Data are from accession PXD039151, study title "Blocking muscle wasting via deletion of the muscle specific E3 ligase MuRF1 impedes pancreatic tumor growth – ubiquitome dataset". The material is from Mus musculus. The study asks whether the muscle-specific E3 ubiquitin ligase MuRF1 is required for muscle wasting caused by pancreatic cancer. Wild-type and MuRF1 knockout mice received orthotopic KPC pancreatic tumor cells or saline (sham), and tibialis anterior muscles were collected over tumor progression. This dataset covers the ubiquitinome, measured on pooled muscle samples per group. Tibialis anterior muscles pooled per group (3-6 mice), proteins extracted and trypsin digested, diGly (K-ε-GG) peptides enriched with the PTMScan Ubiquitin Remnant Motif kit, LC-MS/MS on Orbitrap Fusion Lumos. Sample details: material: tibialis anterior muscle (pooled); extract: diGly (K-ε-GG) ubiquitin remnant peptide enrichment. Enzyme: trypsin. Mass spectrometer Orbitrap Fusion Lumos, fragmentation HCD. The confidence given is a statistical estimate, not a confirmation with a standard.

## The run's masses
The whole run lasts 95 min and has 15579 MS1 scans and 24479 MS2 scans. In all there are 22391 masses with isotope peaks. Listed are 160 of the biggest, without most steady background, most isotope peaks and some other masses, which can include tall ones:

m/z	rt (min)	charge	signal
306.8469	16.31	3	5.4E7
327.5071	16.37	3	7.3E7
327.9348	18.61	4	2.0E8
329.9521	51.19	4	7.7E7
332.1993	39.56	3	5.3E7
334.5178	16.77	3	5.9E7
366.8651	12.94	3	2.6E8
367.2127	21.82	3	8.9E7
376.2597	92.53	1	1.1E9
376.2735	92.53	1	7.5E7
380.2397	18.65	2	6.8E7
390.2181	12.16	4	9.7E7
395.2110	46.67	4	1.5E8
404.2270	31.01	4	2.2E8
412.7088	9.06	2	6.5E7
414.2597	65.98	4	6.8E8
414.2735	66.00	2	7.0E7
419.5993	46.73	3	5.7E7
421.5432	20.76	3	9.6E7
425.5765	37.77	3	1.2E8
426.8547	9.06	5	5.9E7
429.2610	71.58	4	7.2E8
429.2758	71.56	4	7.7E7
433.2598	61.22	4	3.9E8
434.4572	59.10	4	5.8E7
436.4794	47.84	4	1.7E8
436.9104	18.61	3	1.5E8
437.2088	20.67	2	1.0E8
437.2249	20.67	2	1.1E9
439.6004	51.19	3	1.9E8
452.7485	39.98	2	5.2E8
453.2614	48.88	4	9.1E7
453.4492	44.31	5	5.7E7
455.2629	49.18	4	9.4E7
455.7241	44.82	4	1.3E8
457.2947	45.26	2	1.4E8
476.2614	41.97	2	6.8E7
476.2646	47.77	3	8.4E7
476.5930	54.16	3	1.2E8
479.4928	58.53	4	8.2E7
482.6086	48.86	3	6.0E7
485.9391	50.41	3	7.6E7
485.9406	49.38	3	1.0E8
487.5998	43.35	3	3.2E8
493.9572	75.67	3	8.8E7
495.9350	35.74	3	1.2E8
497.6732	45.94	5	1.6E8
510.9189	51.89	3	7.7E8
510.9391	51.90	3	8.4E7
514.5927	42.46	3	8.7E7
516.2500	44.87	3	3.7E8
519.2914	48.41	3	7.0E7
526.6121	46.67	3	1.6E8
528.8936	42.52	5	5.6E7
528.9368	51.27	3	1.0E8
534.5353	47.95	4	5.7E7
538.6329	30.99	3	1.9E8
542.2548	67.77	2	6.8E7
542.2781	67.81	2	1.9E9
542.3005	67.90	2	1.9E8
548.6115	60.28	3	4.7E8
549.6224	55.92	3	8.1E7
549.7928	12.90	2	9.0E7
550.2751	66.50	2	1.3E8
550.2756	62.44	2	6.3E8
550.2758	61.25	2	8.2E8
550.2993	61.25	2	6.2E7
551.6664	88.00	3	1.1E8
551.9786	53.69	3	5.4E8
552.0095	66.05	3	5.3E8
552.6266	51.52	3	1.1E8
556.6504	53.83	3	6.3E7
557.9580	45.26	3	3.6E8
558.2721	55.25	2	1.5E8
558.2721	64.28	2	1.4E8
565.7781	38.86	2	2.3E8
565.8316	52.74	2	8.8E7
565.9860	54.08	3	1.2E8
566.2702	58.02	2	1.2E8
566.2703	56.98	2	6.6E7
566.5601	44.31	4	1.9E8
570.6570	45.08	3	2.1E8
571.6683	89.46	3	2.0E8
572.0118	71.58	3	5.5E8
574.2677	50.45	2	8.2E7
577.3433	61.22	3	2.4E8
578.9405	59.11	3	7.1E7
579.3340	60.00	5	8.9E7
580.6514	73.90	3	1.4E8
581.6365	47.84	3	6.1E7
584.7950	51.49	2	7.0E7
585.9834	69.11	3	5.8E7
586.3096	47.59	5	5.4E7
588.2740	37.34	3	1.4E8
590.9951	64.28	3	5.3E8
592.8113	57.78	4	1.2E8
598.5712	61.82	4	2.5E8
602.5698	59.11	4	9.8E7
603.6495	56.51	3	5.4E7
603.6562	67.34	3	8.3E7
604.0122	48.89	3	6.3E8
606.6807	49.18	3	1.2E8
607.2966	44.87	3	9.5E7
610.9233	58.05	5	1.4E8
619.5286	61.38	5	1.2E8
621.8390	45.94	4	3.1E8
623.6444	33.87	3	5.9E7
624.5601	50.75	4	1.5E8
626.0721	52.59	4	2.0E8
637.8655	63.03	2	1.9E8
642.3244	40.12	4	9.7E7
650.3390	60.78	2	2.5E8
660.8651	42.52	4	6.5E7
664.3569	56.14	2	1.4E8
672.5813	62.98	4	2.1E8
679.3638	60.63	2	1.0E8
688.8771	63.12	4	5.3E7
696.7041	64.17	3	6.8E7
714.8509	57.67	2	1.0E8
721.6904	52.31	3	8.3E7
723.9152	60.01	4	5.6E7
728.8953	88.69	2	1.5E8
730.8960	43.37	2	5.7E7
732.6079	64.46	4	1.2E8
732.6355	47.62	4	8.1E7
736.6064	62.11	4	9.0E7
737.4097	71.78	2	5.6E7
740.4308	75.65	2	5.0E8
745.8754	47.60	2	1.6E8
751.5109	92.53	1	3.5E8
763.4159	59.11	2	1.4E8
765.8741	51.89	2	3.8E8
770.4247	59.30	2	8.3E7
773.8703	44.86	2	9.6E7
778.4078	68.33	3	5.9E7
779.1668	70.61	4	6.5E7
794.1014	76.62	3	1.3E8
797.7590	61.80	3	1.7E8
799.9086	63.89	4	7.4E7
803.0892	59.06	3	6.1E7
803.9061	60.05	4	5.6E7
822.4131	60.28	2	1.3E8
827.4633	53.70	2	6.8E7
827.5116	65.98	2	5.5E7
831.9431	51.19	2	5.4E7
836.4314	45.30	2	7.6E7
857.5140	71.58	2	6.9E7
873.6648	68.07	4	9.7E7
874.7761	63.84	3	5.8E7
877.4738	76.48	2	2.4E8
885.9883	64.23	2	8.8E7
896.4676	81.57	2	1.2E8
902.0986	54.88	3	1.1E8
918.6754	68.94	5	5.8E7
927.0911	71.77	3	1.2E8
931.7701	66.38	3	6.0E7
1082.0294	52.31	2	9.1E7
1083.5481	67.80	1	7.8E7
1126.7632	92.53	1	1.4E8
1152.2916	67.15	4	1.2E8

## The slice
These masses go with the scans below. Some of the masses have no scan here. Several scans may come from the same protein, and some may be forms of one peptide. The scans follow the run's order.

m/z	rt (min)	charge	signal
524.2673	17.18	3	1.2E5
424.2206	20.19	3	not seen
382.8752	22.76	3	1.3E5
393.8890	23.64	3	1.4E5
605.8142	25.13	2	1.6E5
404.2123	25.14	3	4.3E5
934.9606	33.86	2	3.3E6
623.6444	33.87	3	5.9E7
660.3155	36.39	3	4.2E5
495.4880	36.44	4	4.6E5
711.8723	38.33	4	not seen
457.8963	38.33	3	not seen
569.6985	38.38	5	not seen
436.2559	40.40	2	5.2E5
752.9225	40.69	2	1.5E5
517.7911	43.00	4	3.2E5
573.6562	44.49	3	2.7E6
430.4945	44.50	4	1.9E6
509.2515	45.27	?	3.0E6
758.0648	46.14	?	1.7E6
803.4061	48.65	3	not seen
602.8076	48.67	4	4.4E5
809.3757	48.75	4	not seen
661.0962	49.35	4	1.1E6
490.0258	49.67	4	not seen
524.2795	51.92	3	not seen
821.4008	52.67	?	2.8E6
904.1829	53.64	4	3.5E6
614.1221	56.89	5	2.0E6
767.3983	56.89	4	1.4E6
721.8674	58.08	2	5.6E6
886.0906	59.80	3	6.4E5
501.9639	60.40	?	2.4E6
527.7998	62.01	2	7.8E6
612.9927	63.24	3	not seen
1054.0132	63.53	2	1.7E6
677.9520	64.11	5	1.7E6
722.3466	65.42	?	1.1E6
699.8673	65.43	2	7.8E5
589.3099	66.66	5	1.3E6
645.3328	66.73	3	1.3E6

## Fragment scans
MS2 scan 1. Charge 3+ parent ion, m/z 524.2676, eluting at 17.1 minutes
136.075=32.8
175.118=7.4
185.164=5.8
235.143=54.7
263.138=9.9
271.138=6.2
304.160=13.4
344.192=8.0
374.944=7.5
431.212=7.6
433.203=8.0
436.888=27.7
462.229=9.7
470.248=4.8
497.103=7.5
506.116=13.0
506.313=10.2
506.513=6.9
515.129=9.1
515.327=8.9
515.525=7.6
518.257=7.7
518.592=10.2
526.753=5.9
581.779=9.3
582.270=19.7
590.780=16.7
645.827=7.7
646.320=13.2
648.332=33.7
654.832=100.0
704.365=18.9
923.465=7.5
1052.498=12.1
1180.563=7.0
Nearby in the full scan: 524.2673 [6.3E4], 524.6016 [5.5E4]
First choice: YVKQEFQSKEER, firm, 99%
Protein: Titin (Ttn, A2ASS6)
Ions assigned: 136.08 = immonium Y, 175.12 = y1, 235.14 = a2, 263.14 = b2, 304.16 = y2, 344.19 = internal QSK, 433.20 = y3, 436.89 = y10(3+), 462.23 = b7(2+), 518.26 = parent-H2O(3+), 518.59 = parent-NH3(3+), 526.75 = y8(2+), 581.78 = y9-H2O(2+), 582.27 = y9-NH3(2+), 590.78 = y9(2+), 645.83 = y10-H2O(2+), 646.32 = y10-NH3(2+), 648.33 = b5, 654.83 = y10(2+), 704.37 = y11(2+), 923.47 = b7, 1052.50 = y8, 1180.56 = y9

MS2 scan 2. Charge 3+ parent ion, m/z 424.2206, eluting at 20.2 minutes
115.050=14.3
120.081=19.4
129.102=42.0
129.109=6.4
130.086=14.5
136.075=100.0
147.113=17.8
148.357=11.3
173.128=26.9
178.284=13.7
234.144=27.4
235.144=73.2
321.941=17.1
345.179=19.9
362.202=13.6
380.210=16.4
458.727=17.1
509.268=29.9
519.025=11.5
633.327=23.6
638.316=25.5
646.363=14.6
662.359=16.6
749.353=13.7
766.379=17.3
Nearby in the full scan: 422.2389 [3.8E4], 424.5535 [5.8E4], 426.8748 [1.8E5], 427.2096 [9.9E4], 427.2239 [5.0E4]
First choice: YVK[GG]QEFQSK, firm, 99%
Protein: Titin (Ttn, A2ASS6)
Ions assigned: 120.08 = immonium F, 129.10 = y1-H2O, 130.09 = y1-NH3, 136.08 = immonium Y, 147.11 = y1, 234.14 = y2, 235.14 = a2, 345.18 = y3-NH3, 362.20 = y3, 509.27 = y4, 633.33 = b4, 638.32 = y5, 749.35 = y6-NH3, 766.38 = y6

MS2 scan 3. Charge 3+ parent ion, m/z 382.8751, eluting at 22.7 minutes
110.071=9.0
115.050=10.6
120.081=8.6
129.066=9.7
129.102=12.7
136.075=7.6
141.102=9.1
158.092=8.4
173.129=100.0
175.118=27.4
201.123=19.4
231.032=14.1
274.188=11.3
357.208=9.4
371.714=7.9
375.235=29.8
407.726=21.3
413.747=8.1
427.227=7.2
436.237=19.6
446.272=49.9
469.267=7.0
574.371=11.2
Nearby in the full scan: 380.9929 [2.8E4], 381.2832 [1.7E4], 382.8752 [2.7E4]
First choice: SLEEK[GG]ATVR, firm, 99%
Protein: Titin (Ttn, A2ASS6)
Ions assigned: 158.09 = y1-NH3, 173.13 = a2, 175.12 = y1, 201.12 = b2, 274.19 = y2, 375.24 = y3, 446.27 = y4

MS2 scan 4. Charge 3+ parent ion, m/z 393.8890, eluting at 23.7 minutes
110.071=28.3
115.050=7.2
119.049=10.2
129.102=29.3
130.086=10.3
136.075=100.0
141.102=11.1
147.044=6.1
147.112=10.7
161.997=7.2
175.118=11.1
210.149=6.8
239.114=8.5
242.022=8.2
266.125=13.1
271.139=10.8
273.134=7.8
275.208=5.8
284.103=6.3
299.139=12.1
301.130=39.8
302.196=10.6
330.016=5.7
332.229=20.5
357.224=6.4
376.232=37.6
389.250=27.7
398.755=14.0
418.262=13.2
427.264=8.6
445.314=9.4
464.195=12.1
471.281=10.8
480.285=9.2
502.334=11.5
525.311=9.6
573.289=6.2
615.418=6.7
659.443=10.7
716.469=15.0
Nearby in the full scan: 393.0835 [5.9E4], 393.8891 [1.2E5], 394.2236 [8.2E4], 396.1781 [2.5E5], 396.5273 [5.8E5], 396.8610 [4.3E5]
First choice: YYHTLIK[GG]K, firm, 99%
Protein: Titin (Ttn, A2ASS6)
Ions assigned: 110.07 = immonium H, 129.10 = y1-H2O, 130.09 = y1-NH3, 136.08 = immonium Y, 147.11 = y1, 239.11 = internal HT, 273.13 = internal YH-CO, 299.14 = a2, 301.13 = internal YH, 389.25 = y2, 418.26 = y6-H2O(2+), 427.26 = y6(2+), 464.20 = b3, 502.33 = y3, 615.42 = y4, 716.47 = y5

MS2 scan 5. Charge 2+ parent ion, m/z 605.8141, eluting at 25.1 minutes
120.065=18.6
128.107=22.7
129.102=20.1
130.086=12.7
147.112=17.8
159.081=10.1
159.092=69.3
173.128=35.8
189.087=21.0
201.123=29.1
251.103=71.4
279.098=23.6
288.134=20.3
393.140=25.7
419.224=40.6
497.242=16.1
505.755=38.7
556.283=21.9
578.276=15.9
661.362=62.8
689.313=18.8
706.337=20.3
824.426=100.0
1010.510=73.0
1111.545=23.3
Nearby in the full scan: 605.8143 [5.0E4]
First choice: VTWYK[GG]SGQK, firm, 99%
Protein: Titin (Ttn, A2ASS6)
Ions assigned: 129.10 = y1-H2O, 130.09 = y1-NH3, 147.11 = y1, 159.09 = immonium W, 173.13 = a2, 201.12 = b2, 288.13 = internal TW, 419.22 = y4, 497.24 = y7-NH3(2+), 505.76 = y7(2+), 556.28 = y8(2+), 661.36 = y5, 824.43 = y6, 1010.51 = y7, 1111.55 = y8

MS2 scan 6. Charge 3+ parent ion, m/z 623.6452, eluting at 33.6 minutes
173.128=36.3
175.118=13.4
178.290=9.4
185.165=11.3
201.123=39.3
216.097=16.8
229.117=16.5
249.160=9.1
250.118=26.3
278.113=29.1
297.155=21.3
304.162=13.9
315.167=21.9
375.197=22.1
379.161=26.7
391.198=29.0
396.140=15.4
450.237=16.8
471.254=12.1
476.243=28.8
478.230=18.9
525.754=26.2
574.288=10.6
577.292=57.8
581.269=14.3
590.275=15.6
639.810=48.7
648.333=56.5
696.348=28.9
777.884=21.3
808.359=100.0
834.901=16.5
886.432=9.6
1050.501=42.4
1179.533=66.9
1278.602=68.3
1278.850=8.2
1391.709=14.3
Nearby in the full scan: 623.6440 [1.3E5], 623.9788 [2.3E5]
First choice: VTNYIVEK[GG]C[Carbamidomethyl]ATTAER, firm, 99%
Protein: Titin (Ttn, A2ASS6)
Ions assigned: 173.13 = a2, 175.12 = y1, 201.12 = b2, 216.10 = internal TN, 229.12 = internal VE, 250.12 = internal NY-CO, 278.11 = internal NY, 297.16 = b3-H2O, 304.16 = y2, 315.17 = b3, 375.20 = y3, 379.16 = internal TNY, 391.20 = internal NYI, 450.24 = a4, 471.25 = internal VEK[GG], 476.24 = y4, 478.23 = b4, 525.75 = y8(2+), 574.29 = b5-NH3, 577.29 = y5, 581.27 = y9-H2O(2+), 590.28 = y9(2+), 639.81 = y10(2+), 648.33 = y6, 696.35 = y11(2+), 777.88 = y12(2+), 808.36 = y7, 834.90 = y13(2+), 1050.50 = y8, 1179.53 = y9, 1278.60 = y10, 1391.71 = y11

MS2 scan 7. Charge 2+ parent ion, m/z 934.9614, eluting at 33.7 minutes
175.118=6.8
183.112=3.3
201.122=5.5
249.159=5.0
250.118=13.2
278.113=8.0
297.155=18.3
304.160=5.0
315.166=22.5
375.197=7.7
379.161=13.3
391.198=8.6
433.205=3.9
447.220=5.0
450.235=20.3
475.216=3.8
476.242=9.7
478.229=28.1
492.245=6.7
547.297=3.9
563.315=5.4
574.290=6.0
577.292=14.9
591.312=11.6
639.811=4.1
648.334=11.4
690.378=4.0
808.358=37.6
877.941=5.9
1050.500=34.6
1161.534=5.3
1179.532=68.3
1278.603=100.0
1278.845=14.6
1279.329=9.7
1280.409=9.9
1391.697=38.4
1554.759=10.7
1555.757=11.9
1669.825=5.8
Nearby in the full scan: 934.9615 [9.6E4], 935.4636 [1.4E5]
The same neutral mass as scan 6, in a different charge state and at about the same time. Shared peaks include that scan's y5, y6, y7, y8, y9, y10, y10(2+) and y11.
First choice: VTNYIVEK[GG]C[Carbamidomethyl]ATTAER, firm, 99%
Protein: Titin (Ttn, A2ASS6)
Ions assigned: 175.12 = y1, 183.11 = b2-H2O, 201.12 = b2, 250.12 = internal NY-CO, 278.11 = internal NY, 297.16 = b3-H2O, 304.16 = y2, 315.17 = b3, 375.20 = y3, 379.16 = internal TNY, 391.20 = internal NYI, 450.24 = a4, 476.24 = y4, 478.23 = b4, 492.25 = internal TNYI, 563.32 = a5, 574.29 = b5-NH3, 577.29 = y5, 591.31 = b5, 639.81 = y10(2+), 648.33 = y6, 690.38 = b6, 808.36 = y7, 1050.50 = y8, 1161.53 = y9-H2O, 1179.53 = y9, 1278.60 = y10, 1391.70 = y11, 1554.76 = y12, 1555.76 = y12 13C

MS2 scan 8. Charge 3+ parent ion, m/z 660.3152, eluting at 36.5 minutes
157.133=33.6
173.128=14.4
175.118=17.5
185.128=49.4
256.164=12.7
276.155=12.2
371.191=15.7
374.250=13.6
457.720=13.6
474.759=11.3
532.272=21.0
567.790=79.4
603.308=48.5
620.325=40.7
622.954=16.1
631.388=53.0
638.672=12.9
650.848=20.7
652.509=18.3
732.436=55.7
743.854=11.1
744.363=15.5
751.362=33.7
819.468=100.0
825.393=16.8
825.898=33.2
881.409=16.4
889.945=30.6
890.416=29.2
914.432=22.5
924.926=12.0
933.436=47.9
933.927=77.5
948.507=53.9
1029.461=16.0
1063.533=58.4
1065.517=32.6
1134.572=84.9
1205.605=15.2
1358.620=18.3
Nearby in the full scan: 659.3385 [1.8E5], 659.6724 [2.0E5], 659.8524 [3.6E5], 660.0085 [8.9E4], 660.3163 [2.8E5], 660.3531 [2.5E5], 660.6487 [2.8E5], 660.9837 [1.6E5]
First choice: LSEYKSELDYMSKEEK, firm, 99%
Protein: Titin (Ttn, A2ASS6)
Ions assigned: 173.13 = a2, 276.16 = y2, 457.72 = y7(2+), 603.31 = b5-H2O, 620.33 = y5, 743.85 = y12(2+), 751.36 = y6, 825.39 = y13(2+), 825.90 = y13(2+) 13C, 881.41 = y14-NH3(2+), 914.43 = y7, 924.93 = y15-NH3(2+), 933.44 = y15(2+), 1029.46 = y8, 1065.52 = b9, 1358.62 = y11

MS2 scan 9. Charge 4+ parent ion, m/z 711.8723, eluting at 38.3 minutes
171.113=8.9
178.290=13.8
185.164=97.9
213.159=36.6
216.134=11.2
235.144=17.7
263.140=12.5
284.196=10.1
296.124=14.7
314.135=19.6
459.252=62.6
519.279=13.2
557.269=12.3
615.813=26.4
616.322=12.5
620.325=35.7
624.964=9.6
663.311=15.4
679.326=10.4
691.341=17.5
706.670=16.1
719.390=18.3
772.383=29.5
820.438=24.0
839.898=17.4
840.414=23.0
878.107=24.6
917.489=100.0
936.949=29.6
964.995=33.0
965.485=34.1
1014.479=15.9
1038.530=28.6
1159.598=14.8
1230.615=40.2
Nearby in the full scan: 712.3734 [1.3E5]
First choice: VIAENK[GG]FGLSKPSEPSEPTVTKEDK, good, 95%
Protein: Titin (Ttn, A2ASS6)
Ions assigned: 171.11 = internal GL, 185.16 = a2, 213.16 = b2, 216.13 = internal SK, 284.20 = b3, 296.12 = internal PSE-H2O, 314.14 = internal PSE, 459.25 = y8(2+), 519.28 = y4, 557.27 = internal AENK[GG], 615.81 = y11(2+), 620.33 = y5, 719.39 = y6, 772.38 = y14(2+), 820.44 = y7, 878.11 = y23(3+), 917.49 = y8, 965.00 = y18(2+), 1038.53 = y19(2+), 1159.60 = y20(2+), 1230.62 = y11

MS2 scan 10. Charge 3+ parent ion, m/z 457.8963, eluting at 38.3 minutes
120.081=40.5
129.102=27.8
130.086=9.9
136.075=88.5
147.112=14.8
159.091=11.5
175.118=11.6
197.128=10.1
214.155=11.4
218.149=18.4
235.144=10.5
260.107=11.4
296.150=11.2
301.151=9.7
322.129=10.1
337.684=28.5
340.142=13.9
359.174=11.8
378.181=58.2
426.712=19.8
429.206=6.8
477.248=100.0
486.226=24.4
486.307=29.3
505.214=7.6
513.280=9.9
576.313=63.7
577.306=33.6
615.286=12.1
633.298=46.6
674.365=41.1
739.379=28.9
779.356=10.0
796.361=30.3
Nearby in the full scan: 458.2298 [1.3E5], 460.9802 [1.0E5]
First choice: K[GG]DAGFYVVC[Carbamidomethyl]AK, firm, 99%
Protein: Titin (Ttn, A2ASS6)
Ions assigned: 120.08 = immonium F, 129.10 = y1-H2O, 130.09 = y1-NH3, 136.08 = immonium Y, 147.11 = y1, 218.15 = y2, 260.11 = internal VC[Carbamidomethyl], 359.17 = internal VVC[Carbamidomethyl], 378.18 = y3, 429.21 = b3, 477.25 = y4, 486.23 = b4, 576.31 = y5, 615.29 = b5-H2O, 633.30 = b5, 739.38 = y6, 796.36 = b6

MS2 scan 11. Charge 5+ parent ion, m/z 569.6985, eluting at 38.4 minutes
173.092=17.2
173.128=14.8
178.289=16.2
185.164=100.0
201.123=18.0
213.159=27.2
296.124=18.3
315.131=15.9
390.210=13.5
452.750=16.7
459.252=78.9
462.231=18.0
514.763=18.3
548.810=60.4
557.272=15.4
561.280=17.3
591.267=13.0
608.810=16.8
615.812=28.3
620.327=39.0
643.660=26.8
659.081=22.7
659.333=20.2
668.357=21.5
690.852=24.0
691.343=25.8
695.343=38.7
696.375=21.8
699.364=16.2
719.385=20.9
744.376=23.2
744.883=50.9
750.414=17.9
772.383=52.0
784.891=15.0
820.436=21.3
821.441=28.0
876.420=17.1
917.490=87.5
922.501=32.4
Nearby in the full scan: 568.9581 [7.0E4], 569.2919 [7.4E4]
Same neutral mass as scan 9, in a different charge state and at about the same time. The peaks in common include that scan's b2, y5, y6, y7, y8, y8(2+), y11(2+) and y14(2+).
First choice: VIAENK[GG]FGLSKPSEPSEPTVTKEDK, fair, 70%; else VIAENKFGLSK[GG]PSEPSEPTVTKEDK, speculative, 20%
Protein: Titin (Ttn, A2ASS6)
Ions assigned under the best match: 173.13 = internal LS-CO, 185.16 = a2, 201.12 = internal LS, 213.16 = b2, 315.13 = internal AEN, 390.21 = internal K[GG]F, 459.25 = y8(2+), 514.76 = y9-H2O(2+), 561.28 = internal NK[GG]FG, 615.81 = y11(2+), 620.33 = y5, 643.66 = y18(3+), 719.39 = y6, 772.38 = y14(2+), 820.44 = y7, 917.49 = y8

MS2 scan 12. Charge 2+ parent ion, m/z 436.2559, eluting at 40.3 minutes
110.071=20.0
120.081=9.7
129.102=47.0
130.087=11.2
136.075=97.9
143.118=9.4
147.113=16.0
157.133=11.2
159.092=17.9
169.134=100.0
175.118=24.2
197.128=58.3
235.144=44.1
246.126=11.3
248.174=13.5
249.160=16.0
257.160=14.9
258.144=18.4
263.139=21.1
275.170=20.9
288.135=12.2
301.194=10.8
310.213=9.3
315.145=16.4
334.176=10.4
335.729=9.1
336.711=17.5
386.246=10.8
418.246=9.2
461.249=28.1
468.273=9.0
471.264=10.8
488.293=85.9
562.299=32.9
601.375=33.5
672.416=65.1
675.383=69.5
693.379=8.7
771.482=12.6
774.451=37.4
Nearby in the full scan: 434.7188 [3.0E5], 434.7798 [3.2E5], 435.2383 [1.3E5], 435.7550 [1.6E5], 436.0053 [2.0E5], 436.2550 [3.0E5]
First choice: PVITWQK, firm, 99%
Protein: Titin (Ttn, A2ASS6)
Ions assigned: 129.10 = y1-H2O, 130.09 = y1-NH3, 147.11 = y1, 159.09 = immonium W, 169.13 = a2, 197.13 = b2, 257.16 = y2-H2O, 258.14 = y2-NH3, 275.17 = y2, 310.21 = b3, 461.25 = y3, 562.30 = y4, 675.38 = y5, 774.45 = y6

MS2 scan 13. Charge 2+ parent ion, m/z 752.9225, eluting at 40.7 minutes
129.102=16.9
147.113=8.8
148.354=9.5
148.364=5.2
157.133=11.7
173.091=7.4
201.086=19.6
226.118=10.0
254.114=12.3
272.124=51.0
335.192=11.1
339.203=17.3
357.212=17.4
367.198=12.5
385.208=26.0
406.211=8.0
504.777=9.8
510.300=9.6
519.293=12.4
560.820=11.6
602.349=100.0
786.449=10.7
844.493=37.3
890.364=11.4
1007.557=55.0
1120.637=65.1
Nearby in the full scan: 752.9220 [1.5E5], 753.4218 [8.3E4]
First choice: EAAILYK[GG]PAVSTK, firm, 99%
Protein: Titin (Ttn, A2ASS6)
Ions assigned: 129.10 = y1-H2O, 147.11 = y1, 173.09 = a2, 201.09 = b2, 254.11 = b3-H2O, 272.12 = b3, 335.19 = y3, 357.21 = a4, 367.20 = b4-H2O, 385.21 = b4, 406.21 = internal YK[GG], 510.30 = internal K[GG]PAV, 519.29 = internal LYK[GG], 560.82 = y9(2+), 602.35 = y6, 844.49 = y7, 1007.56 = y8, 1120.64 = y9

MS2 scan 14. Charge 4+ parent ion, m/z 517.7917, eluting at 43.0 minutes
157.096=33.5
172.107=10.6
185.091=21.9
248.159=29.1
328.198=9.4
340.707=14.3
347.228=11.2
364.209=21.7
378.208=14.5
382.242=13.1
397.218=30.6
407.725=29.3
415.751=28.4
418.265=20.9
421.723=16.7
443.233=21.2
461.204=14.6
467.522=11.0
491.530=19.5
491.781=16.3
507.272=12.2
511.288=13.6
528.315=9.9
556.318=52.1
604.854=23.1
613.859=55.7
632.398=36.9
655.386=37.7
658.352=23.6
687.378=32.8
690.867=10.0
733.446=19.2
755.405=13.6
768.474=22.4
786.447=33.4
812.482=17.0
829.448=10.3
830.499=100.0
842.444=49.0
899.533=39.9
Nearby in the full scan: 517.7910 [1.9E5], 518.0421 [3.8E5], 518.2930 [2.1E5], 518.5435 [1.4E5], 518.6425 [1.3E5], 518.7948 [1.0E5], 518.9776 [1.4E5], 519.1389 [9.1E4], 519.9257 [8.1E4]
First choice: SPFEKPGVPGK[GG]PTITAVTK, firm, 99%
Protein: Titin (Ttn, A2ASS6)
Ions assigned: 157.10 = a2, 185.09 = b2, 248.16 = y2, 347.23 = y3, 382.24 = internal KPGV, 397.22 = internal PGK[GG], 415.75 = y8(2+), 418.27 = y4, 421.72 = b8(2+), 461.20 = b4, 528.32 = y9-NH3(2+), 604.85 = y11-H2O(2+), 613.86 = y11(2+), 632.40 = y6, 733.45 = y7, 812.48 = y8-H2O, 830.50 = y8, 842.44 = b8

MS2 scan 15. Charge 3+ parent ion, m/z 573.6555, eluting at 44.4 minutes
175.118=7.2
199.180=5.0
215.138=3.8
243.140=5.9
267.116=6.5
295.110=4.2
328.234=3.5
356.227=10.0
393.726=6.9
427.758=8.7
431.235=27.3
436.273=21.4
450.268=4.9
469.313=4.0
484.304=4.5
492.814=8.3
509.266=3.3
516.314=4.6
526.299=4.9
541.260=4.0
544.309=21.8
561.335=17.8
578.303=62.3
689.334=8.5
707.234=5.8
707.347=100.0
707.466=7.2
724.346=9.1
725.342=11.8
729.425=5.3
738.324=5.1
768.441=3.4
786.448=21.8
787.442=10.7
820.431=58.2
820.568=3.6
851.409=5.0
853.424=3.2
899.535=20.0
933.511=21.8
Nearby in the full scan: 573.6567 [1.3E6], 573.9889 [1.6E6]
First choice: KNSTIK[GG]IIEFGQAR, firm, 99%
Protein: Titin (Ttn, A2ASS6)
Ions assigned: 175.12 = y1, 215.14 = internal TI, 328.23 = internal IK[GG]-CO, 356.23 = internal IK[GG], 393.73 = b6(2+), 431.24 = y4, 450.27 = b7(2+), 469.31 = internal IK[GG]I, 516.31 = a5, 526.30 = b5-H2O, 544.31 = b5, 578.30 = y5, 689.33 = y6-H2O, 707.35 = y6, 768.44 = b6-H2O, 786.45 = b6, 820.43 = y7, 899.54 = b7, 933.51 = y8

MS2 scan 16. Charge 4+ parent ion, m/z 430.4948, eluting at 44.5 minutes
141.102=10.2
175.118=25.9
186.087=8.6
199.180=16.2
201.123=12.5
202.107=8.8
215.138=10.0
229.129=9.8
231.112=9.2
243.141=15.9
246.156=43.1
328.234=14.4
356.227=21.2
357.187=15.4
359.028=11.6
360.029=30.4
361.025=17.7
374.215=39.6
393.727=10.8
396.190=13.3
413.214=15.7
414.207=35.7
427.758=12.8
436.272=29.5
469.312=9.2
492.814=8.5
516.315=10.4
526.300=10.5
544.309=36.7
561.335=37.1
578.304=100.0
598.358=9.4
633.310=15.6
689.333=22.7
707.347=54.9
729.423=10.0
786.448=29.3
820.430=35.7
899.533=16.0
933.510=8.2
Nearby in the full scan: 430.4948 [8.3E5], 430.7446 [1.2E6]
Same neutral mass as scan 15, in a different charge state and at about the same time. The peaks in common include scan 15's b6, b6(2+), b7, y1, y5, y6, y7 and y8.
First choice: KNSTIK[GG]IIEFGQAR, firm, 99%
Protein: Titin (Ttn, A2ASS6)
Ions assigned: 175.12 = y1, 186.09 = internal GQ, 215.14 = internal TI, 229.13 = y2-NH3, 243.14 = b2, 246.16 = y2, 328.23 = internal IK[GG]-CO, 356.23 = internal IK[GG], 357.19 = y3-NH3, 374.22 = y3, 393.73 = b6(2+), 413.21 = b4-H2O, 414.21 = y4-NH3, 469.31 = internal IK[GG]I, 516.32 = a5, 526.30 = b5-H2O, 544.31 = b5, 578.30 = y5, 598.36 = internal K[GG]IIE, 689.33 = y6-H2O, 707.35 = y6, 786.45 = b6, 820.43 = y7, 899.53 = b7, 933.51 = y8

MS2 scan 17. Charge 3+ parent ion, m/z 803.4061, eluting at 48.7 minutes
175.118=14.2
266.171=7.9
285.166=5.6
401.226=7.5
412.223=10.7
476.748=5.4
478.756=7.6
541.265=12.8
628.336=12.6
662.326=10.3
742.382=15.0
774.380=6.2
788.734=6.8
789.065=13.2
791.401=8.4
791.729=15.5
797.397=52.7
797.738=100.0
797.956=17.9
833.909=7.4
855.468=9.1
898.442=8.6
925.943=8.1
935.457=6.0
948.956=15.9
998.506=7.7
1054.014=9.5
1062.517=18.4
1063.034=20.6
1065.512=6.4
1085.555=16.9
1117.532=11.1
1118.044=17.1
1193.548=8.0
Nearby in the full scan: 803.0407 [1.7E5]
First choice: QRQVTEITEIEEEYEISRR, firm, 99%
Protein: Titin (Ttn, A2ASS6)
Ions assigned: 175.12 = y1, 266.17 = y4(2+), 285.17 = b2, 401.23 = y3-NH3, 412.22 = y6(2+), 476.75 = y7(2+), 478.76 = b8(2+), 541.27 = y8(2+), 662.33 = y10(2+), 742.38 = b6, 797.40 = parent-H2O(3+), 797.74 = parent-NH3(3+), 833.91 = y13(2+), 855.47 = b7, 898.44 = y14(2+), 935.46 = y7-NH3, 948.96 = y15(2+), 998.51 = y16(2+), 1054.01 = y17-NH3(2+), 1062.52 = y17(2+), 1085.56 = b9, 1117.53 = b18(2+), 1193.55 = y9-NH3

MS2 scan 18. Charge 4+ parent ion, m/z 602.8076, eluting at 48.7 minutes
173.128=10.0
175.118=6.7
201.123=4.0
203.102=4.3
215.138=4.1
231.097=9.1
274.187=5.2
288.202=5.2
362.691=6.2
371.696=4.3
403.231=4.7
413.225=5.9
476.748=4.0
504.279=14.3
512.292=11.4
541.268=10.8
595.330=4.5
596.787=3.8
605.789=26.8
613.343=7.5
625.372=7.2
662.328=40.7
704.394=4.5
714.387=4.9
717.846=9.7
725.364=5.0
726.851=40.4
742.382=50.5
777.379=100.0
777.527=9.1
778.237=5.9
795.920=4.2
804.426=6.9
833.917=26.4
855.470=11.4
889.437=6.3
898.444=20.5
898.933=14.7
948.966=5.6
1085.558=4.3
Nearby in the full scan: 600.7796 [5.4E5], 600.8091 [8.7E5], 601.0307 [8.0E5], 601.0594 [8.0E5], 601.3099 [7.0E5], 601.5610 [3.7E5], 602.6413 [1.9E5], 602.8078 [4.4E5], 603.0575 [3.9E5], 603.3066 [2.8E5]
Same neutral mass as scan 17, in a different charge state and at about the same time. Recurring here: scan 17's b9, y1, y7(2+), y8(2+), y10(2+), y13(2+), y14(2+) and y15(2+).
First choice: QRQVTEITEIEEEYEISRR, firm, 99%
Protein: Titin (Ttn, A2ASS6)
Ions assigned: 173.13 = internal VT-CO, 175.12 = y1, 201.12 = internal VT, 203.10 = internal TE-CO, 215.14 = internal IT, 231.10 = internal TE, 362.69 = b6-H2O(2+), 371.70 = b6(2+), 413.23 = b3, 476.75 = y7(2+), 512.29 = b4, 541.27 = y8(2+), 595.33 = b5-H2O, 596.79 = y9-H2O(2+), 605.79 = y9(2+), 613.34 = b5, 662.33 = y10(2+), 714.39 = a6, 717.85 = y11-H2O(2+), 725.36 = b6-NH3, 726.85 = y11(2+), 742.38 = b6, 777.38 = y12(2+), 833.92 = y13(2+), 855.47 = b7, 889.44 = y14-H2O(2+), 898.44 = y14(2+), 948.97 = y15(2+), 1085.56 = b9

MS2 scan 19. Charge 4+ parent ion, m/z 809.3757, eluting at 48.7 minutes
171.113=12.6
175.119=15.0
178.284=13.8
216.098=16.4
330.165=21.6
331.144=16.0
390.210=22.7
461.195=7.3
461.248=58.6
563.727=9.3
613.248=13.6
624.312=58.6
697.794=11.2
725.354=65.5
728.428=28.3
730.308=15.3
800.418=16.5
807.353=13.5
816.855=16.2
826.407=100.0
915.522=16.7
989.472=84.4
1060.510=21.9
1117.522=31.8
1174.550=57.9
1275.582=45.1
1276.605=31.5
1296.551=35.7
First choice: AVC[Carbamidomethyl]TNYKGEASDYATLDVTGGAYTTYASQR as its M+1 isotope, firm, 99%
Protein: Titin (Ttn, A2ASS6)
Ions assigned: 171.11 = b2, 175.12 = y1, 216.10 = internal TN, 330.17 = internal TLD, 331.14 = b3, 390.21 = y3, 461.25 = y4, 624.31 = y5, 725.35 = y6, 730.31 = b13(2+), 807.35 = b15-H2O(2+), 826.41 = y7, 989.47 = y8, 1060.51 = y9, 1117.52 = y10, 1174.55 = y11, 1275.58 = y12, 1296.55 = b12

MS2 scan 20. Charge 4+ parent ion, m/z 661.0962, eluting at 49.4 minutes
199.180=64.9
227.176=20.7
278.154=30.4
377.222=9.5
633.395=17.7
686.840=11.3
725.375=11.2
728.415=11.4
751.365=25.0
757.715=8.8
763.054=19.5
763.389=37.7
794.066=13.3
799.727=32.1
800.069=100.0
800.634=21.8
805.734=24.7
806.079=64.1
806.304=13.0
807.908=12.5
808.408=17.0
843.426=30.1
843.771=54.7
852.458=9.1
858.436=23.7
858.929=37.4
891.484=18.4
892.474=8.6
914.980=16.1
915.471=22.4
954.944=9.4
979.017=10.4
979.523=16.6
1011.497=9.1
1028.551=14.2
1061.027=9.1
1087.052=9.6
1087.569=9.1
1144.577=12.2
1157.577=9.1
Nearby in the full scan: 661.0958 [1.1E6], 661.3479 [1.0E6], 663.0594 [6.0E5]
First choice: LLQNSEKITIENTEHYTHLVMK, firm, 99%
Protein: Titin (Ttn, A2ASS6)
Ions assigned: 199.18 = a2, 227.18 = b2, 278.15 = y2, 377.22 = y3, 686.84 = y11(2+), 728.42 = y6, 751.37 = y12(2+), 763.05 = y19(3+), 763.39 = y19(3+) 13C, 805.73 = y20(3+), 807.91 = y13(2+), 808.41 = y13(2+) 13C, 843.43 = y21(3+), 858.44 = y14(2+), 891.48 = y7, 914.98 = y15(2+), 979.02 = y16(2+), 979.52 = y16(2+) 13C, 1011.50 = y8-NH3, 1028.55 = y8, 1087.05 = y18(2+), 1157.58 = y9

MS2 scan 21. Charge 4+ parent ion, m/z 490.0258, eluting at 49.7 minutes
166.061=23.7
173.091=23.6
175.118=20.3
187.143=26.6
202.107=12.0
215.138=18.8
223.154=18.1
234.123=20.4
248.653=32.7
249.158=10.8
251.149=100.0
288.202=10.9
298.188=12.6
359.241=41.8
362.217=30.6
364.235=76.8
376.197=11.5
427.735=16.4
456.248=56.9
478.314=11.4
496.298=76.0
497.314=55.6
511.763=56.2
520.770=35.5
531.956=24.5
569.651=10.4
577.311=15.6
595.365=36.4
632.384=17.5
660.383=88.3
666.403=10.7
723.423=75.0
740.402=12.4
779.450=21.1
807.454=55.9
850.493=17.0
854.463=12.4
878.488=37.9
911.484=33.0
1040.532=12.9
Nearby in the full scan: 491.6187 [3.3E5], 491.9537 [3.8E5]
First choice: IHLPK[GG]TLEGMGAVHALR, firm, 99%
Protein: Titin (Ttn, A2ASS6)
Ions assigned: 175.12 = y1, 187.14 = internal TL-CO, 215.14 = internal TL, 223.15 = a2, 248.65 = y4(2+), 251.15 = b2, 288.20 = y2, 298.19 = y5(2+), 359.24 = y3, 362.22 = y7(2+), 364.24 = b3, 427.74 = y8(2+), 456.25 = y9(2+), 496.30 = y4, 511.76 = y10-H2O(2+), 520.77 = y10(2+), 531.96 = y14(3+), 569.65 = y15(3+), 577.31 = y11(2+), 595.37 = y5, 666.40 = y6, 723.42 = y7, 740.40 = y13-NH3(2+), 854.46 = y8, 911.48 = y9, 1040.53 = y10

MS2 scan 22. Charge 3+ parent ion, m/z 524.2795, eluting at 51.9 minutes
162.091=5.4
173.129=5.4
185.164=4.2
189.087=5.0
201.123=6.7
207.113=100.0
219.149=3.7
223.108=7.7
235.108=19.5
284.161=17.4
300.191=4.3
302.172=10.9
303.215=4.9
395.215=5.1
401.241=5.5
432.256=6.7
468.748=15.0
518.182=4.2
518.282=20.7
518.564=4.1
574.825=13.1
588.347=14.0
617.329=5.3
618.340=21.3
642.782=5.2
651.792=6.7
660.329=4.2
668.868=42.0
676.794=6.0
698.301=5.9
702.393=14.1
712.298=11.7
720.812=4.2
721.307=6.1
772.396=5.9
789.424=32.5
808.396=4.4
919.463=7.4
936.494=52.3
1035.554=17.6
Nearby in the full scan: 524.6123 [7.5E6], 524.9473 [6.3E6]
First choice: SFTSLVFSNGVERK, firm, 99%
Protein: Titin (Ttn, A2ASS6)
Ions assigned: 173.13 = internal SL-CO, 189.09 = internal TS, 201.12 = internal SL, 207.11 = a2, 235.11 = b2, 284.16 = internal TSL-H2O, 300.19 = internal SLV, 302.17 = internal TSL, 303.22 = y2, 395.22 = y7(2+), 401.24 = internal TSLV, 432.26 = y3, 468.75 = y8(2+), 518.28 = y9(2+), 574.83 = y10(2+), 588.35 = y5, 617.33 = b6-H2O, 618.34 = y11(2+), 668.87 = y12(2+), 702.39 = y6, 772.40 = y7-NH3, 789.42 = y7, 919.46 = y8-NH3, 936.49 = y8, 1035.55 = y9

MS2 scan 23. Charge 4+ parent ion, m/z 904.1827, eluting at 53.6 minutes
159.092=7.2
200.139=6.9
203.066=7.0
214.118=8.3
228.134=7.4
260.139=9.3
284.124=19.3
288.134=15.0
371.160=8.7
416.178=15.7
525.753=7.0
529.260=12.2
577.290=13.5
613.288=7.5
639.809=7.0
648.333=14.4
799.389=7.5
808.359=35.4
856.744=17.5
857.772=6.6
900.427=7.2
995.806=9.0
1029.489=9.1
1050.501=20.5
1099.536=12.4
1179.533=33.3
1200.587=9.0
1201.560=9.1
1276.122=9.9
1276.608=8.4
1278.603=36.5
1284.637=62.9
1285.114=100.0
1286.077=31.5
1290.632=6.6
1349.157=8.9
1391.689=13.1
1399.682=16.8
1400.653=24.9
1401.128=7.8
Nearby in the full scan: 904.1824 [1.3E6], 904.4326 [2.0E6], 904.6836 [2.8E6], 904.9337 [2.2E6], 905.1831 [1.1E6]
Against scan 6, this peptide measures about 1744.79 Da heavier. Recurring here: scan 6's y6, y7, y8, y8(2+), y9, y10, y10(2+) and y11.
First choice: DSVNLTWTEPASDGGSKVTNYIVEK[GG]C[Carbamidomethyl]ATTAER, good, 90%
Protein: Titin (Ttn, A2ASS6)
Ions assigned: 159.09 = immonium W, 200.14 = internal NL-CO, 203.07 = b2, 214.12 = internal VN, 228.13 = internal NL, 260.14 = internal TW-CO, 284.12 = b3-H2O, 288.13 = internal TW, 416.18 = b4, 525.75 = y8(2+), 529.26 = b5, 577.29 = y5, 613.29 = b6-NH3, 639.81 = y10(2+), 648.33 = y6, 808.36 = y7, 856.74 = y23(3+), 900.43 = b8-NH3, 1050.50 = y8, 1099.54 = y19(2+), 1179.53 = y9, 1200.59 = y21(2+), 1276.12 = y23-NH3(2+), 1278.60 = y10, 1284.64 = y23(2+), 1349.16 = y24(2+), 1391.69 = y11, 1399.68 = y25(2+)

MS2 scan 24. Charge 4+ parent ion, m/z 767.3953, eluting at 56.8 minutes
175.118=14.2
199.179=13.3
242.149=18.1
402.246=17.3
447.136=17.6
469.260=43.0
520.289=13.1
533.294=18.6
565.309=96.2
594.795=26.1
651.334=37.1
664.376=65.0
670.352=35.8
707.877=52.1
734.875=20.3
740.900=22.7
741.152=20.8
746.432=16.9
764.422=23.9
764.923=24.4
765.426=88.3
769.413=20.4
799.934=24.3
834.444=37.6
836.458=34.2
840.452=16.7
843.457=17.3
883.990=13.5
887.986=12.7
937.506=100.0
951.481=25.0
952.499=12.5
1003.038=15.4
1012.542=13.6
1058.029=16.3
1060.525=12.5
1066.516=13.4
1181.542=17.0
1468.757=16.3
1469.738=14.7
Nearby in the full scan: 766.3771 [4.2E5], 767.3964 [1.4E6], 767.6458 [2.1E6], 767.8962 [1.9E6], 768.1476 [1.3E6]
First choice: IQEFKGGYHQLIIASVTDDDATVYQVR, firm, 99%
Protein: Titin (Ttn, A2ASS6)
Ions assigned: 175.12 = y1, 242.15 = b2, 402.25 = y3, 447.14 = internal TDDD, 565.31 = y4, 594.80 = b10(2+), 651.33 = b11(2+), 664.38 = y5, 707.88 = b12(2+), 764.42 = b13(2+), 764.92 = b13(2+) 13C, 765.43 = y6, 799.93 = b14(2+), 834.44 = b15-H2O(2+), 836.46 = y7, 843.46 = b15(2+), 883.99 = b16-H2O(2+), 951.48 = y8, 1060.53 = b9, 1066.52 = y9, 1181.54 = y10

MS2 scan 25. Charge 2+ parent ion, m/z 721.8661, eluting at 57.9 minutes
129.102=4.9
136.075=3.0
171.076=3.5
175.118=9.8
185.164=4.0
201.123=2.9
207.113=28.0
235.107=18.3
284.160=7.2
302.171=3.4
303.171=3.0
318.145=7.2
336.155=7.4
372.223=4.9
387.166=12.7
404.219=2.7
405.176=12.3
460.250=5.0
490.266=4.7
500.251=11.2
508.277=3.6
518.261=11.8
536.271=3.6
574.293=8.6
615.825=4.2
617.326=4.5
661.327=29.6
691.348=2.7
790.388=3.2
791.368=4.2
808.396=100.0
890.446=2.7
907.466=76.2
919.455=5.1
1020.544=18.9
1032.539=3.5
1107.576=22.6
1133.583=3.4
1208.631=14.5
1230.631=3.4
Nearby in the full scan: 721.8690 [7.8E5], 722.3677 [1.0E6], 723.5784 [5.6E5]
Compared with scan 22, the neutral mass is about 128.10 Da lighter. Shared peaks include scan 22's b2. Shifted by that mass: that scan's y2 to 175.12 (y1 here), y5 to 460.25 (y4 here), y6 to 574.29 (y5 here), y7 to 661.33 (y6 here), y8 to 808.40 (y7 here).
First choice: SFTSLVFSNGVER, firm, 99%
Protein: Titin (Ttn, A2ASS6)
Ions assigned: 175.12 = y1, 201.12 = internal SL, 207.11 = a2, 235.11 = b2, 284.16 = internal TSL-H2O, 302.17 = internal TSL, 318.15 = b3-H2O, 336.16 = b3, 405.18 = b4-H2O, 460.25 = y4, 508.28 = a5, 518.26 = b5-H2O, 536.27 = b5, 574.29 = y5, 617.33 = b6-H2O, 661.33 = y6, 790.39 = y7-H2O, 791.37 = y7-NH3, 808.40 = y7, 907.47 = y8, 1020.54 = y9, 1107.58 = y10, 1208.63 = y11

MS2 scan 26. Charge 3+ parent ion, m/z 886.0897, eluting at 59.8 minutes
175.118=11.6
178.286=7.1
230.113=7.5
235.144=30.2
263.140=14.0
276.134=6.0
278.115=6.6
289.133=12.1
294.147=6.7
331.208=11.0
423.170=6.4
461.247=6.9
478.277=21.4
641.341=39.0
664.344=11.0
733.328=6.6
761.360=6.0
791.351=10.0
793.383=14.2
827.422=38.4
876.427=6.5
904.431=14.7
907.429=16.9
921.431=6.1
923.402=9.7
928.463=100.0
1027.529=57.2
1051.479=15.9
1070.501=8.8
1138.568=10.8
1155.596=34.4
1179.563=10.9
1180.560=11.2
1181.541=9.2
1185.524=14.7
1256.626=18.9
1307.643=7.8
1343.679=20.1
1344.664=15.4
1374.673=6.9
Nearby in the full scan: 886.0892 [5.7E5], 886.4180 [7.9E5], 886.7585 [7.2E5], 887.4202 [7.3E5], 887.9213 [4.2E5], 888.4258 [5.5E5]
First choice: YVC[Carbamidomethyl]KIENYDQSTQVTWYFGVR, firm, 99%
Protein: Titin (Ttn, A2ASS6)
Ions assigned: 175.12 = y1, 230.11 = internal TQ, 235.14 = a2, 263.14 = b2, 276.13 = b4(2+), 278.12 = internal NY, 289.13 = internal C[Carbamidomethyl]K, 331.21 = y3, 423.17 = b3, 461.25 = y4-NH3, 478.28 = y4, 641.34 = y5, 664.34 = b5, 793.38 = b6, 827.42 = y6, 907.43 = b7, 928.46 = y7, 1027.53 = y8, 1070.50 = b8, 1138.57 = y9-NH3, 1155.60 = y9, 1185.52 = b9, 1256.63 = y10, 1343.68 = y11

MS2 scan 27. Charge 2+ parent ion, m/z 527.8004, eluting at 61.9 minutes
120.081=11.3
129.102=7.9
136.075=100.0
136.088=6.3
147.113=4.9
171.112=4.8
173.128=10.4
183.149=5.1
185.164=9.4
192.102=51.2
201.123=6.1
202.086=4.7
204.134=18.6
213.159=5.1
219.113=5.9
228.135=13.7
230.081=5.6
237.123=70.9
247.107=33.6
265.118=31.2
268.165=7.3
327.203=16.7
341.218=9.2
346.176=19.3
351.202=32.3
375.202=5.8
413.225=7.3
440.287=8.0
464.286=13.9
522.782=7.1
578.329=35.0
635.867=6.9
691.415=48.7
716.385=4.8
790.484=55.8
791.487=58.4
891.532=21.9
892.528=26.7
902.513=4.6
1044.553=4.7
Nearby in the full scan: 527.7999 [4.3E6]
First choice: YTVINLFGK, firm, 99%
Protein: Titin (Ttn, A2ASS6)
Ions assigned: 120.08 = immonium F, 129.10 = y1-H2O, 136.08 = immonium Y, 147.11 = y1, 173.13 = internal TV-CO, 185.16 = internal VI-CO, 201.12 = internal TV, 204.13 = y2, 213.16 = internal VI, 228.14 = internal IN, 237.12 = a2, 247.11 = b2-H2O, 265.12 = b2, 327.20 = internal VIN, 341.22 = internal INL, 346.18 = b3-H2O, 351.20 = y3, 375.20 = internal NLF, 440.29 = internal VINL, 464.29 = y4, 578.33 = y5, 691.42 = y6, 790.48 = y7, 891.53 = y8

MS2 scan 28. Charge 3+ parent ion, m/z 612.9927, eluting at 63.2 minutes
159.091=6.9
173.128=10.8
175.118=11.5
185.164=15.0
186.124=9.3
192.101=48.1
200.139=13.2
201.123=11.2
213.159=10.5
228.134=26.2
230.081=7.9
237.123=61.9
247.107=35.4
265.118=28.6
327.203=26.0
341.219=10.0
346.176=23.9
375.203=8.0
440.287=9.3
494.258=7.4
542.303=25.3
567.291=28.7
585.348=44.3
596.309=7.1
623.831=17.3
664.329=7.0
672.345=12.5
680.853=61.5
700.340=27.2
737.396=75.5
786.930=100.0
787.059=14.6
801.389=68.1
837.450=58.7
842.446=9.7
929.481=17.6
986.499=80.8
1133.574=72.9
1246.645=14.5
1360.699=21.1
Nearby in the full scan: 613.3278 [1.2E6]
Compared with scan 27, the neutral mass is about 782.37 Da heavier. The peaks in common include that scan's b2. Shifted by that mass: scan 27's y1 to 929.48 (y7 here), y2 to 986.50 (y8 here), y3 to 1133.57 (y9 here), y4 to 1246.65 (y10 here), y5 to 1360.70 (y11 here).
First choice: YTVINLFGKTSYQFR, firm, 99%
Protein: Titin (Ttn, A2ASS6)
Ions assigned: 173.13 = internal TV-CO, 175.12 = y1, 185.16 = internal VI-CO, 186.12 = internal GK, 200.14 = internal IN-CO, 201.12 = internal TV, 213.16 = internal VI, 228.13 = internal IN, 237.12 = a2, 247.11 = b2-H2O, 265.12 = b2, 327.20 = internal VIN, 341.22 = internal INL, 346.18 = b3-H2O, 375.20 = internal NLF, 440.29 = internal VINL, 567.29 = y9(2+), 623.83 = y10(2+), 672.35 = y11-NH3(2+), 680.85 = y11(2+), 700.34 = y5, 737.40 = y12(2+), 786.93 = y13(2+), 801.39 = y6, 837.45 = y14(2+), 929.48 = y7, 986.50 = y8, 1133.57 = y9, 1246.65 = y10, 1360.70 = y11

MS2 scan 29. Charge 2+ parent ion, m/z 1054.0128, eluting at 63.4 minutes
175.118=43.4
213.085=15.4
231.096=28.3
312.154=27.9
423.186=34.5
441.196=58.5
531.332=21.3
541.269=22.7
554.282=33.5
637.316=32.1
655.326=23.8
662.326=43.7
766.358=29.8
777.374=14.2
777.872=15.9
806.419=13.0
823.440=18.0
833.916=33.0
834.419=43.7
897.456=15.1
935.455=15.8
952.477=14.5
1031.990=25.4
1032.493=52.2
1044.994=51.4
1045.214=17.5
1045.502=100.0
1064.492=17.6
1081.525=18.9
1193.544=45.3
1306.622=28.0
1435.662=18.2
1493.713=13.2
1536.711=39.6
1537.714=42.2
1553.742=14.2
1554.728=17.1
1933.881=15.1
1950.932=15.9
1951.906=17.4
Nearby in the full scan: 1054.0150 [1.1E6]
Against scan 17, this peptide measures about 301.19 Da lighter. The peaks in common include scan 17's y1, y8(2+), y10(2+) and y13(2+). Shifted by that mass: scan 17's b6 to 441.20 (b4 here), b7 to 554.28 (b5 here).
First choice: [Gln->pyro-Glu]-QVTEITEIEEEYEISRR, firm, 99%
Protein: Titin (Ttn, A2ASS6)
Ions assigned: 175.12 = y1, 213.09 = internal TE-H2O, 231.10 = internal TE, 312.15 = b3, 423.19 = b4-H2O, 441.20 = b4, 531.33 = y4, 541.27 = y8(2+), 554.28 = b5, 637.32 = b6-H2O, 655.33 = b6, 662.33 = y10(2+), 766.36 = b7-H2O, 777.37 = y12(2+), 777.87 = y12(2+) 13C, 806.42 = y6-NH3, 823.44 = y6, 833.92 = y13(2+), 834.42 = y13(2+) 13C, 897.46 = b8, 935.46 = y7-NH3, 952.48 = y7, 1044.99 = parent-H2O(2+), 1045.50 = parent-NH3(2+), 1064.49 = y8-NH3, 1081.53 = y8, 1193.54 = y9-NH3, 1306.62 = y10-NH3, 1435.66 = y11-NH3, 1536.71 = y12-NH3, 1537.71 = y12-NH3 13C, 1553.74 = y12

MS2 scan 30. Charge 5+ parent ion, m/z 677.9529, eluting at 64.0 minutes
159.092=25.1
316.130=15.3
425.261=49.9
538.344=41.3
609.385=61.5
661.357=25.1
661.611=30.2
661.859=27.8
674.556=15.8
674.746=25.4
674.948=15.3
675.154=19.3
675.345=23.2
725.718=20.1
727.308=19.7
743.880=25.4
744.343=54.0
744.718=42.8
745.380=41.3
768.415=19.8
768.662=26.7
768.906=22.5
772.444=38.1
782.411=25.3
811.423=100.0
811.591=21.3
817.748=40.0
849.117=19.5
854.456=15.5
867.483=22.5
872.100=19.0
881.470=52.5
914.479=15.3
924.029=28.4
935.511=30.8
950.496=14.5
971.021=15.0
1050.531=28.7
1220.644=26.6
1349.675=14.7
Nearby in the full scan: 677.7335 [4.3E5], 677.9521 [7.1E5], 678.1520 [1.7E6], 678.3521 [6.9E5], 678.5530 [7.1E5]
First choice: WEKDGQPLSLGPHIEIVHEGLDYYALHIR, firm, 99%
Protein: Titin (Ttn, A2ASS6)
Ions assigned: 159.09 = immonium W, 316.13 = b2, 425.26 = y3, 538.34 = y4, 609.39 = y5, 674.56 = parent-NH3(5+), 675.35 = y11(2+), 725.72 = y18(3+), 727.31 = b6-NH3, 743.88 = y12(2+), 744.34 = b6, 744.72 = y19(3+), 772.44 = y6, 782.41 = y20(3+), 811.42 = y21(3+), 817.75 = b22(3+), 849.12 = y22(3+), 872.10 = b23(3+), 881.47 = y23(3+), 914.48 = y15(2+), 935.51 = y7, 950.50 = b17(2+), 971.02 = y16(2+), 1050.53 = y8, 1220.64 = y10, 1349.68 = y11

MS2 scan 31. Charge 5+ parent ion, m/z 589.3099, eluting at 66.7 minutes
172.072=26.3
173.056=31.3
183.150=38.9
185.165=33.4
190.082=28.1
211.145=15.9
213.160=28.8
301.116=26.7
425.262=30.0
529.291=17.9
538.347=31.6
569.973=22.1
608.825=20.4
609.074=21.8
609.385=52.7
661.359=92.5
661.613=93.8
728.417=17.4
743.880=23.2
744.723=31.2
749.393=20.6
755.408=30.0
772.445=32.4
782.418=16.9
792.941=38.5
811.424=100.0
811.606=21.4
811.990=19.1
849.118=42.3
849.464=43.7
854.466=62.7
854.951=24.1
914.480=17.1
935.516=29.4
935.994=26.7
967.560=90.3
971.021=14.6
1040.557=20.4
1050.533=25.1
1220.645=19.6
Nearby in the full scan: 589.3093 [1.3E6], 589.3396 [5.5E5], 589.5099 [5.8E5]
Compared with scan 30, this peptide measures about 443.22 Da lighter. Shared peaks include scan 30's y10, y12(2+), y15(2+), y16(2+), y19(3+), y20(3+), y21(3+) and y22(3+).
First choice: DGQPLSLGPHIEIVHEGLDYYALHIR, firm, 99%
Protein: Titin (Ttn, A2ASS6)
Ions assigned: 173.06 = b2, 183.15 = internal PL-CO, 185.17 = internal IV-CO, 211.15 = internal PL, 213.16 = internal IV, 301.12 = b3, 425.26 = y3, 529.29 = y23(5+), 538.35 = y4, 609.39 = y5, 743.88 = y12(2+), 744.72 = y19(3+), 755.41 = y6-NH3, 772.45 = y6, 782.42 = y20(3+), 811.42 = y21(3+), 849.12 = y22(3+), 914.48 = y15(2+), 935.52 = y7, 971.02 = y16(2+), 1050.53 = y8, 1220.65 = y10

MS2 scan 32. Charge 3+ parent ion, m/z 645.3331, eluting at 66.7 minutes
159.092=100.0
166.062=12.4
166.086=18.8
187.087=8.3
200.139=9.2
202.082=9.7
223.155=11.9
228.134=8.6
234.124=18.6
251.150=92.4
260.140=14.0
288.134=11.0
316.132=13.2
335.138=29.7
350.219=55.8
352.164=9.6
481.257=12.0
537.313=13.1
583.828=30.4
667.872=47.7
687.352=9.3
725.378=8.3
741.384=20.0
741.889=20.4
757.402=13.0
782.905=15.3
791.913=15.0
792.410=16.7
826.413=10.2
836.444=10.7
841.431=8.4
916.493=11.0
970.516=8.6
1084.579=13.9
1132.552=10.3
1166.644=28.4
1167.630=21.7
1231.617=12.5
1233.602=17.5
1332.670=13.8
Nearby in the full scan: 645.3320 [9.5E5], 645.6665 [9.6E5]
First choice: LHVMYIGRPVPAM[Oxidation]TWF, firm, 98%
Protein: Titin (Ttn, A2ASS6)
Ions assigned: 159.09 = immonium W, 166.09 = y1, 223.16 = a2, 251.15 = b2, 260.14 = internal TW-CO, 288.13 = internal TW, 316.13 = internal PAM[Oxidation], 350.22 = b3, 352.16 = y2, 481.26 = b4, 583.83 = b10(2+), 667.87 = b12(2+), 741.38 = b13(2+), 741.89 = b13(2+) 13C, 757.40 = b6, 782.91 = b14-H2O(2+), 791.91 = b14(2+), 792.41 = b14(2+) 13C, 970.52 = b8, 1166.64 = b10

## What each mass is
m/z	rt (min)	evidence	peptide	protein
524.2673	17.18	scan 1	YVKQEFQSKEER	Ttn
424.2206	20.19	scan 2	YVK[GG]QEFQSK	Ttn
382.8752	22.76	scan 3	SLEEK[GG]ATVR	Ttn
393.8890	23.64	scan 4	YYHTLIK[GG]K	Ttn
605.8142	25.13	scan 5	VTWYK[GG]SGQK	Ttn
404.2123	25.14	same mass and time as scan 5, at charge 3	VTWYK[GG]SGQK	Ttn
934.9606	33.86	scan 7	VTNYIVEK[GG]C[Carbamidomethyl]ATTAER	Ttn
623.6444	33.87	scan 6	VTNYIVEK[GG]C[Carbamidomethyl]ATTAER	Ttn
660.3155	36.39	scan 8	LSEYKSELDYMSKEEK	Ttn
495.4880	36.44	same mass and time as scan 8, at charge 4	LSEYKSELDYMSKEEK	Ttn
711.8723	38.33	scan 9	VIAENK[GG]FGLSKPSEPSEPTVTKEDK	Ttn
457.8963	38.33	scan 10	K[GG]DAGFYVVC[Carbamidomethyl]AK	Ttn
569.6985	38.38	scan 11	VIAENK[GG]FGLSKPSEPSEPTVTKEDK (site uncertain)	Ttn
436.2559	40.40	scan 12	PVITWQK	Ttn
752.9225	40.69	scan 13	EAAILYK[GG]PAVSTK	Ttn
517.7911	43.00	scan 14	SPFEKPGVPGK[GG]PTITAVTK	Ttn
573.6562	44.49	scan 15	KNSTIK[GG]IIEFGQAR	Ttn
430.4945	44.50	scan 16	KNSTIK[GG]IIEFGQAR	Ttn
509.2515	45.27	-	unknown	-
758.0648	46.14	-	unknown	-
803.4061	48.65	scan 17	QRQVTEITEIEEEYEISRR	Ttn
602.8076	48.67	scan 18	QRQVTEITEIEEEYEISRR	Ttn
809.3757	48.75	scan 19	AVC[Carbamidomethyl]TNYKGEASDYATLDVTGGAYTTYASQR as its M+1 isotope	Ttn
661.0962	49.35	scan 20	LLQNSEKITIENTEHYTHLVMK	Ttn
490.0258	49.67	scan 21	IHLPK[GG]TLEGMGAVHALR	Ttn
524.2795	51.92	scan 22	SFTSLVFSNGVERK	Ttn
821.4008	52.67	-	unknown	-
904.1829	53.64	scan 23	DSVNLTWTEPASDGGSKVTNYIVEK[GG]C[Carbamidomethyl]ATTAER	Ttn
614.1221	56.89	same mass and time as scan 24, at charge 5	IQEFKGGYHQLIIASVTDDDATVYQVR	Ttn
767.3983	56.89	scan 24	IQEFKGGYHQLIIASVTDDDATVYQVR	Ttn
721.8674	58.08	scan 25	SFTSLVFSNGVER	Ttn
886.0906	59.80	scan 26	YVC[Carbamidomethyl]KIENYDQSTQVTWYFGVR	Ttn
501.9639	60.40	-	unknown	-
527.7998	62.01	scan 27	YTVINLFGK	Ttn
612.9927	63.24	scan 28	YTVINLFGKTSYQFR	Ttn
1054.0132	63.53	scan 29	[Gln->pyro-Glu]-QVTEITEIEEEYEISRR	Ttn
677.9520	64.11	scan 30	WEKDGQPLSLGPHIEIVHEGLDYYALHIR	Ttn
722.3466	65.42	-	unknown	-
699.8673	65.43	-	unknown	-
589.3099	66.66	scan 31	DGQPLSLGPHIEIVHEGLDYYALHIR	Ttn
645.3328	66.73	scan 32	LHVMYIGRPVPAM[Oxidation]TWF	Ttn

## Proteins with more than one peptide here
- Scans 1, 2, 3, 4, 5, 6, 7, 8, 9, 10, 11, 12, 13, 14, 15, 16, 17, 18, 19, 20, 21, 22, 23, 24, 25, 26, 27, 28, 29, 30, 31 and 32: 28 peptides of Titin (Ttn, A2ASS6). These scans cover residues 32437-32452, 32457-32478, 32609-32627, 32766-32792, 32814-32830, 32846-32852, 32870-32893, 32925-32956, 32968-33007, 33172-33185, 33314-33321, 33376-33396, 33509-33517, 33616-33644, 33678-33689, 33725-33737, 34004-34019, 34027-34045, 34235-34264 and 34334-34342 of its 35213 residues.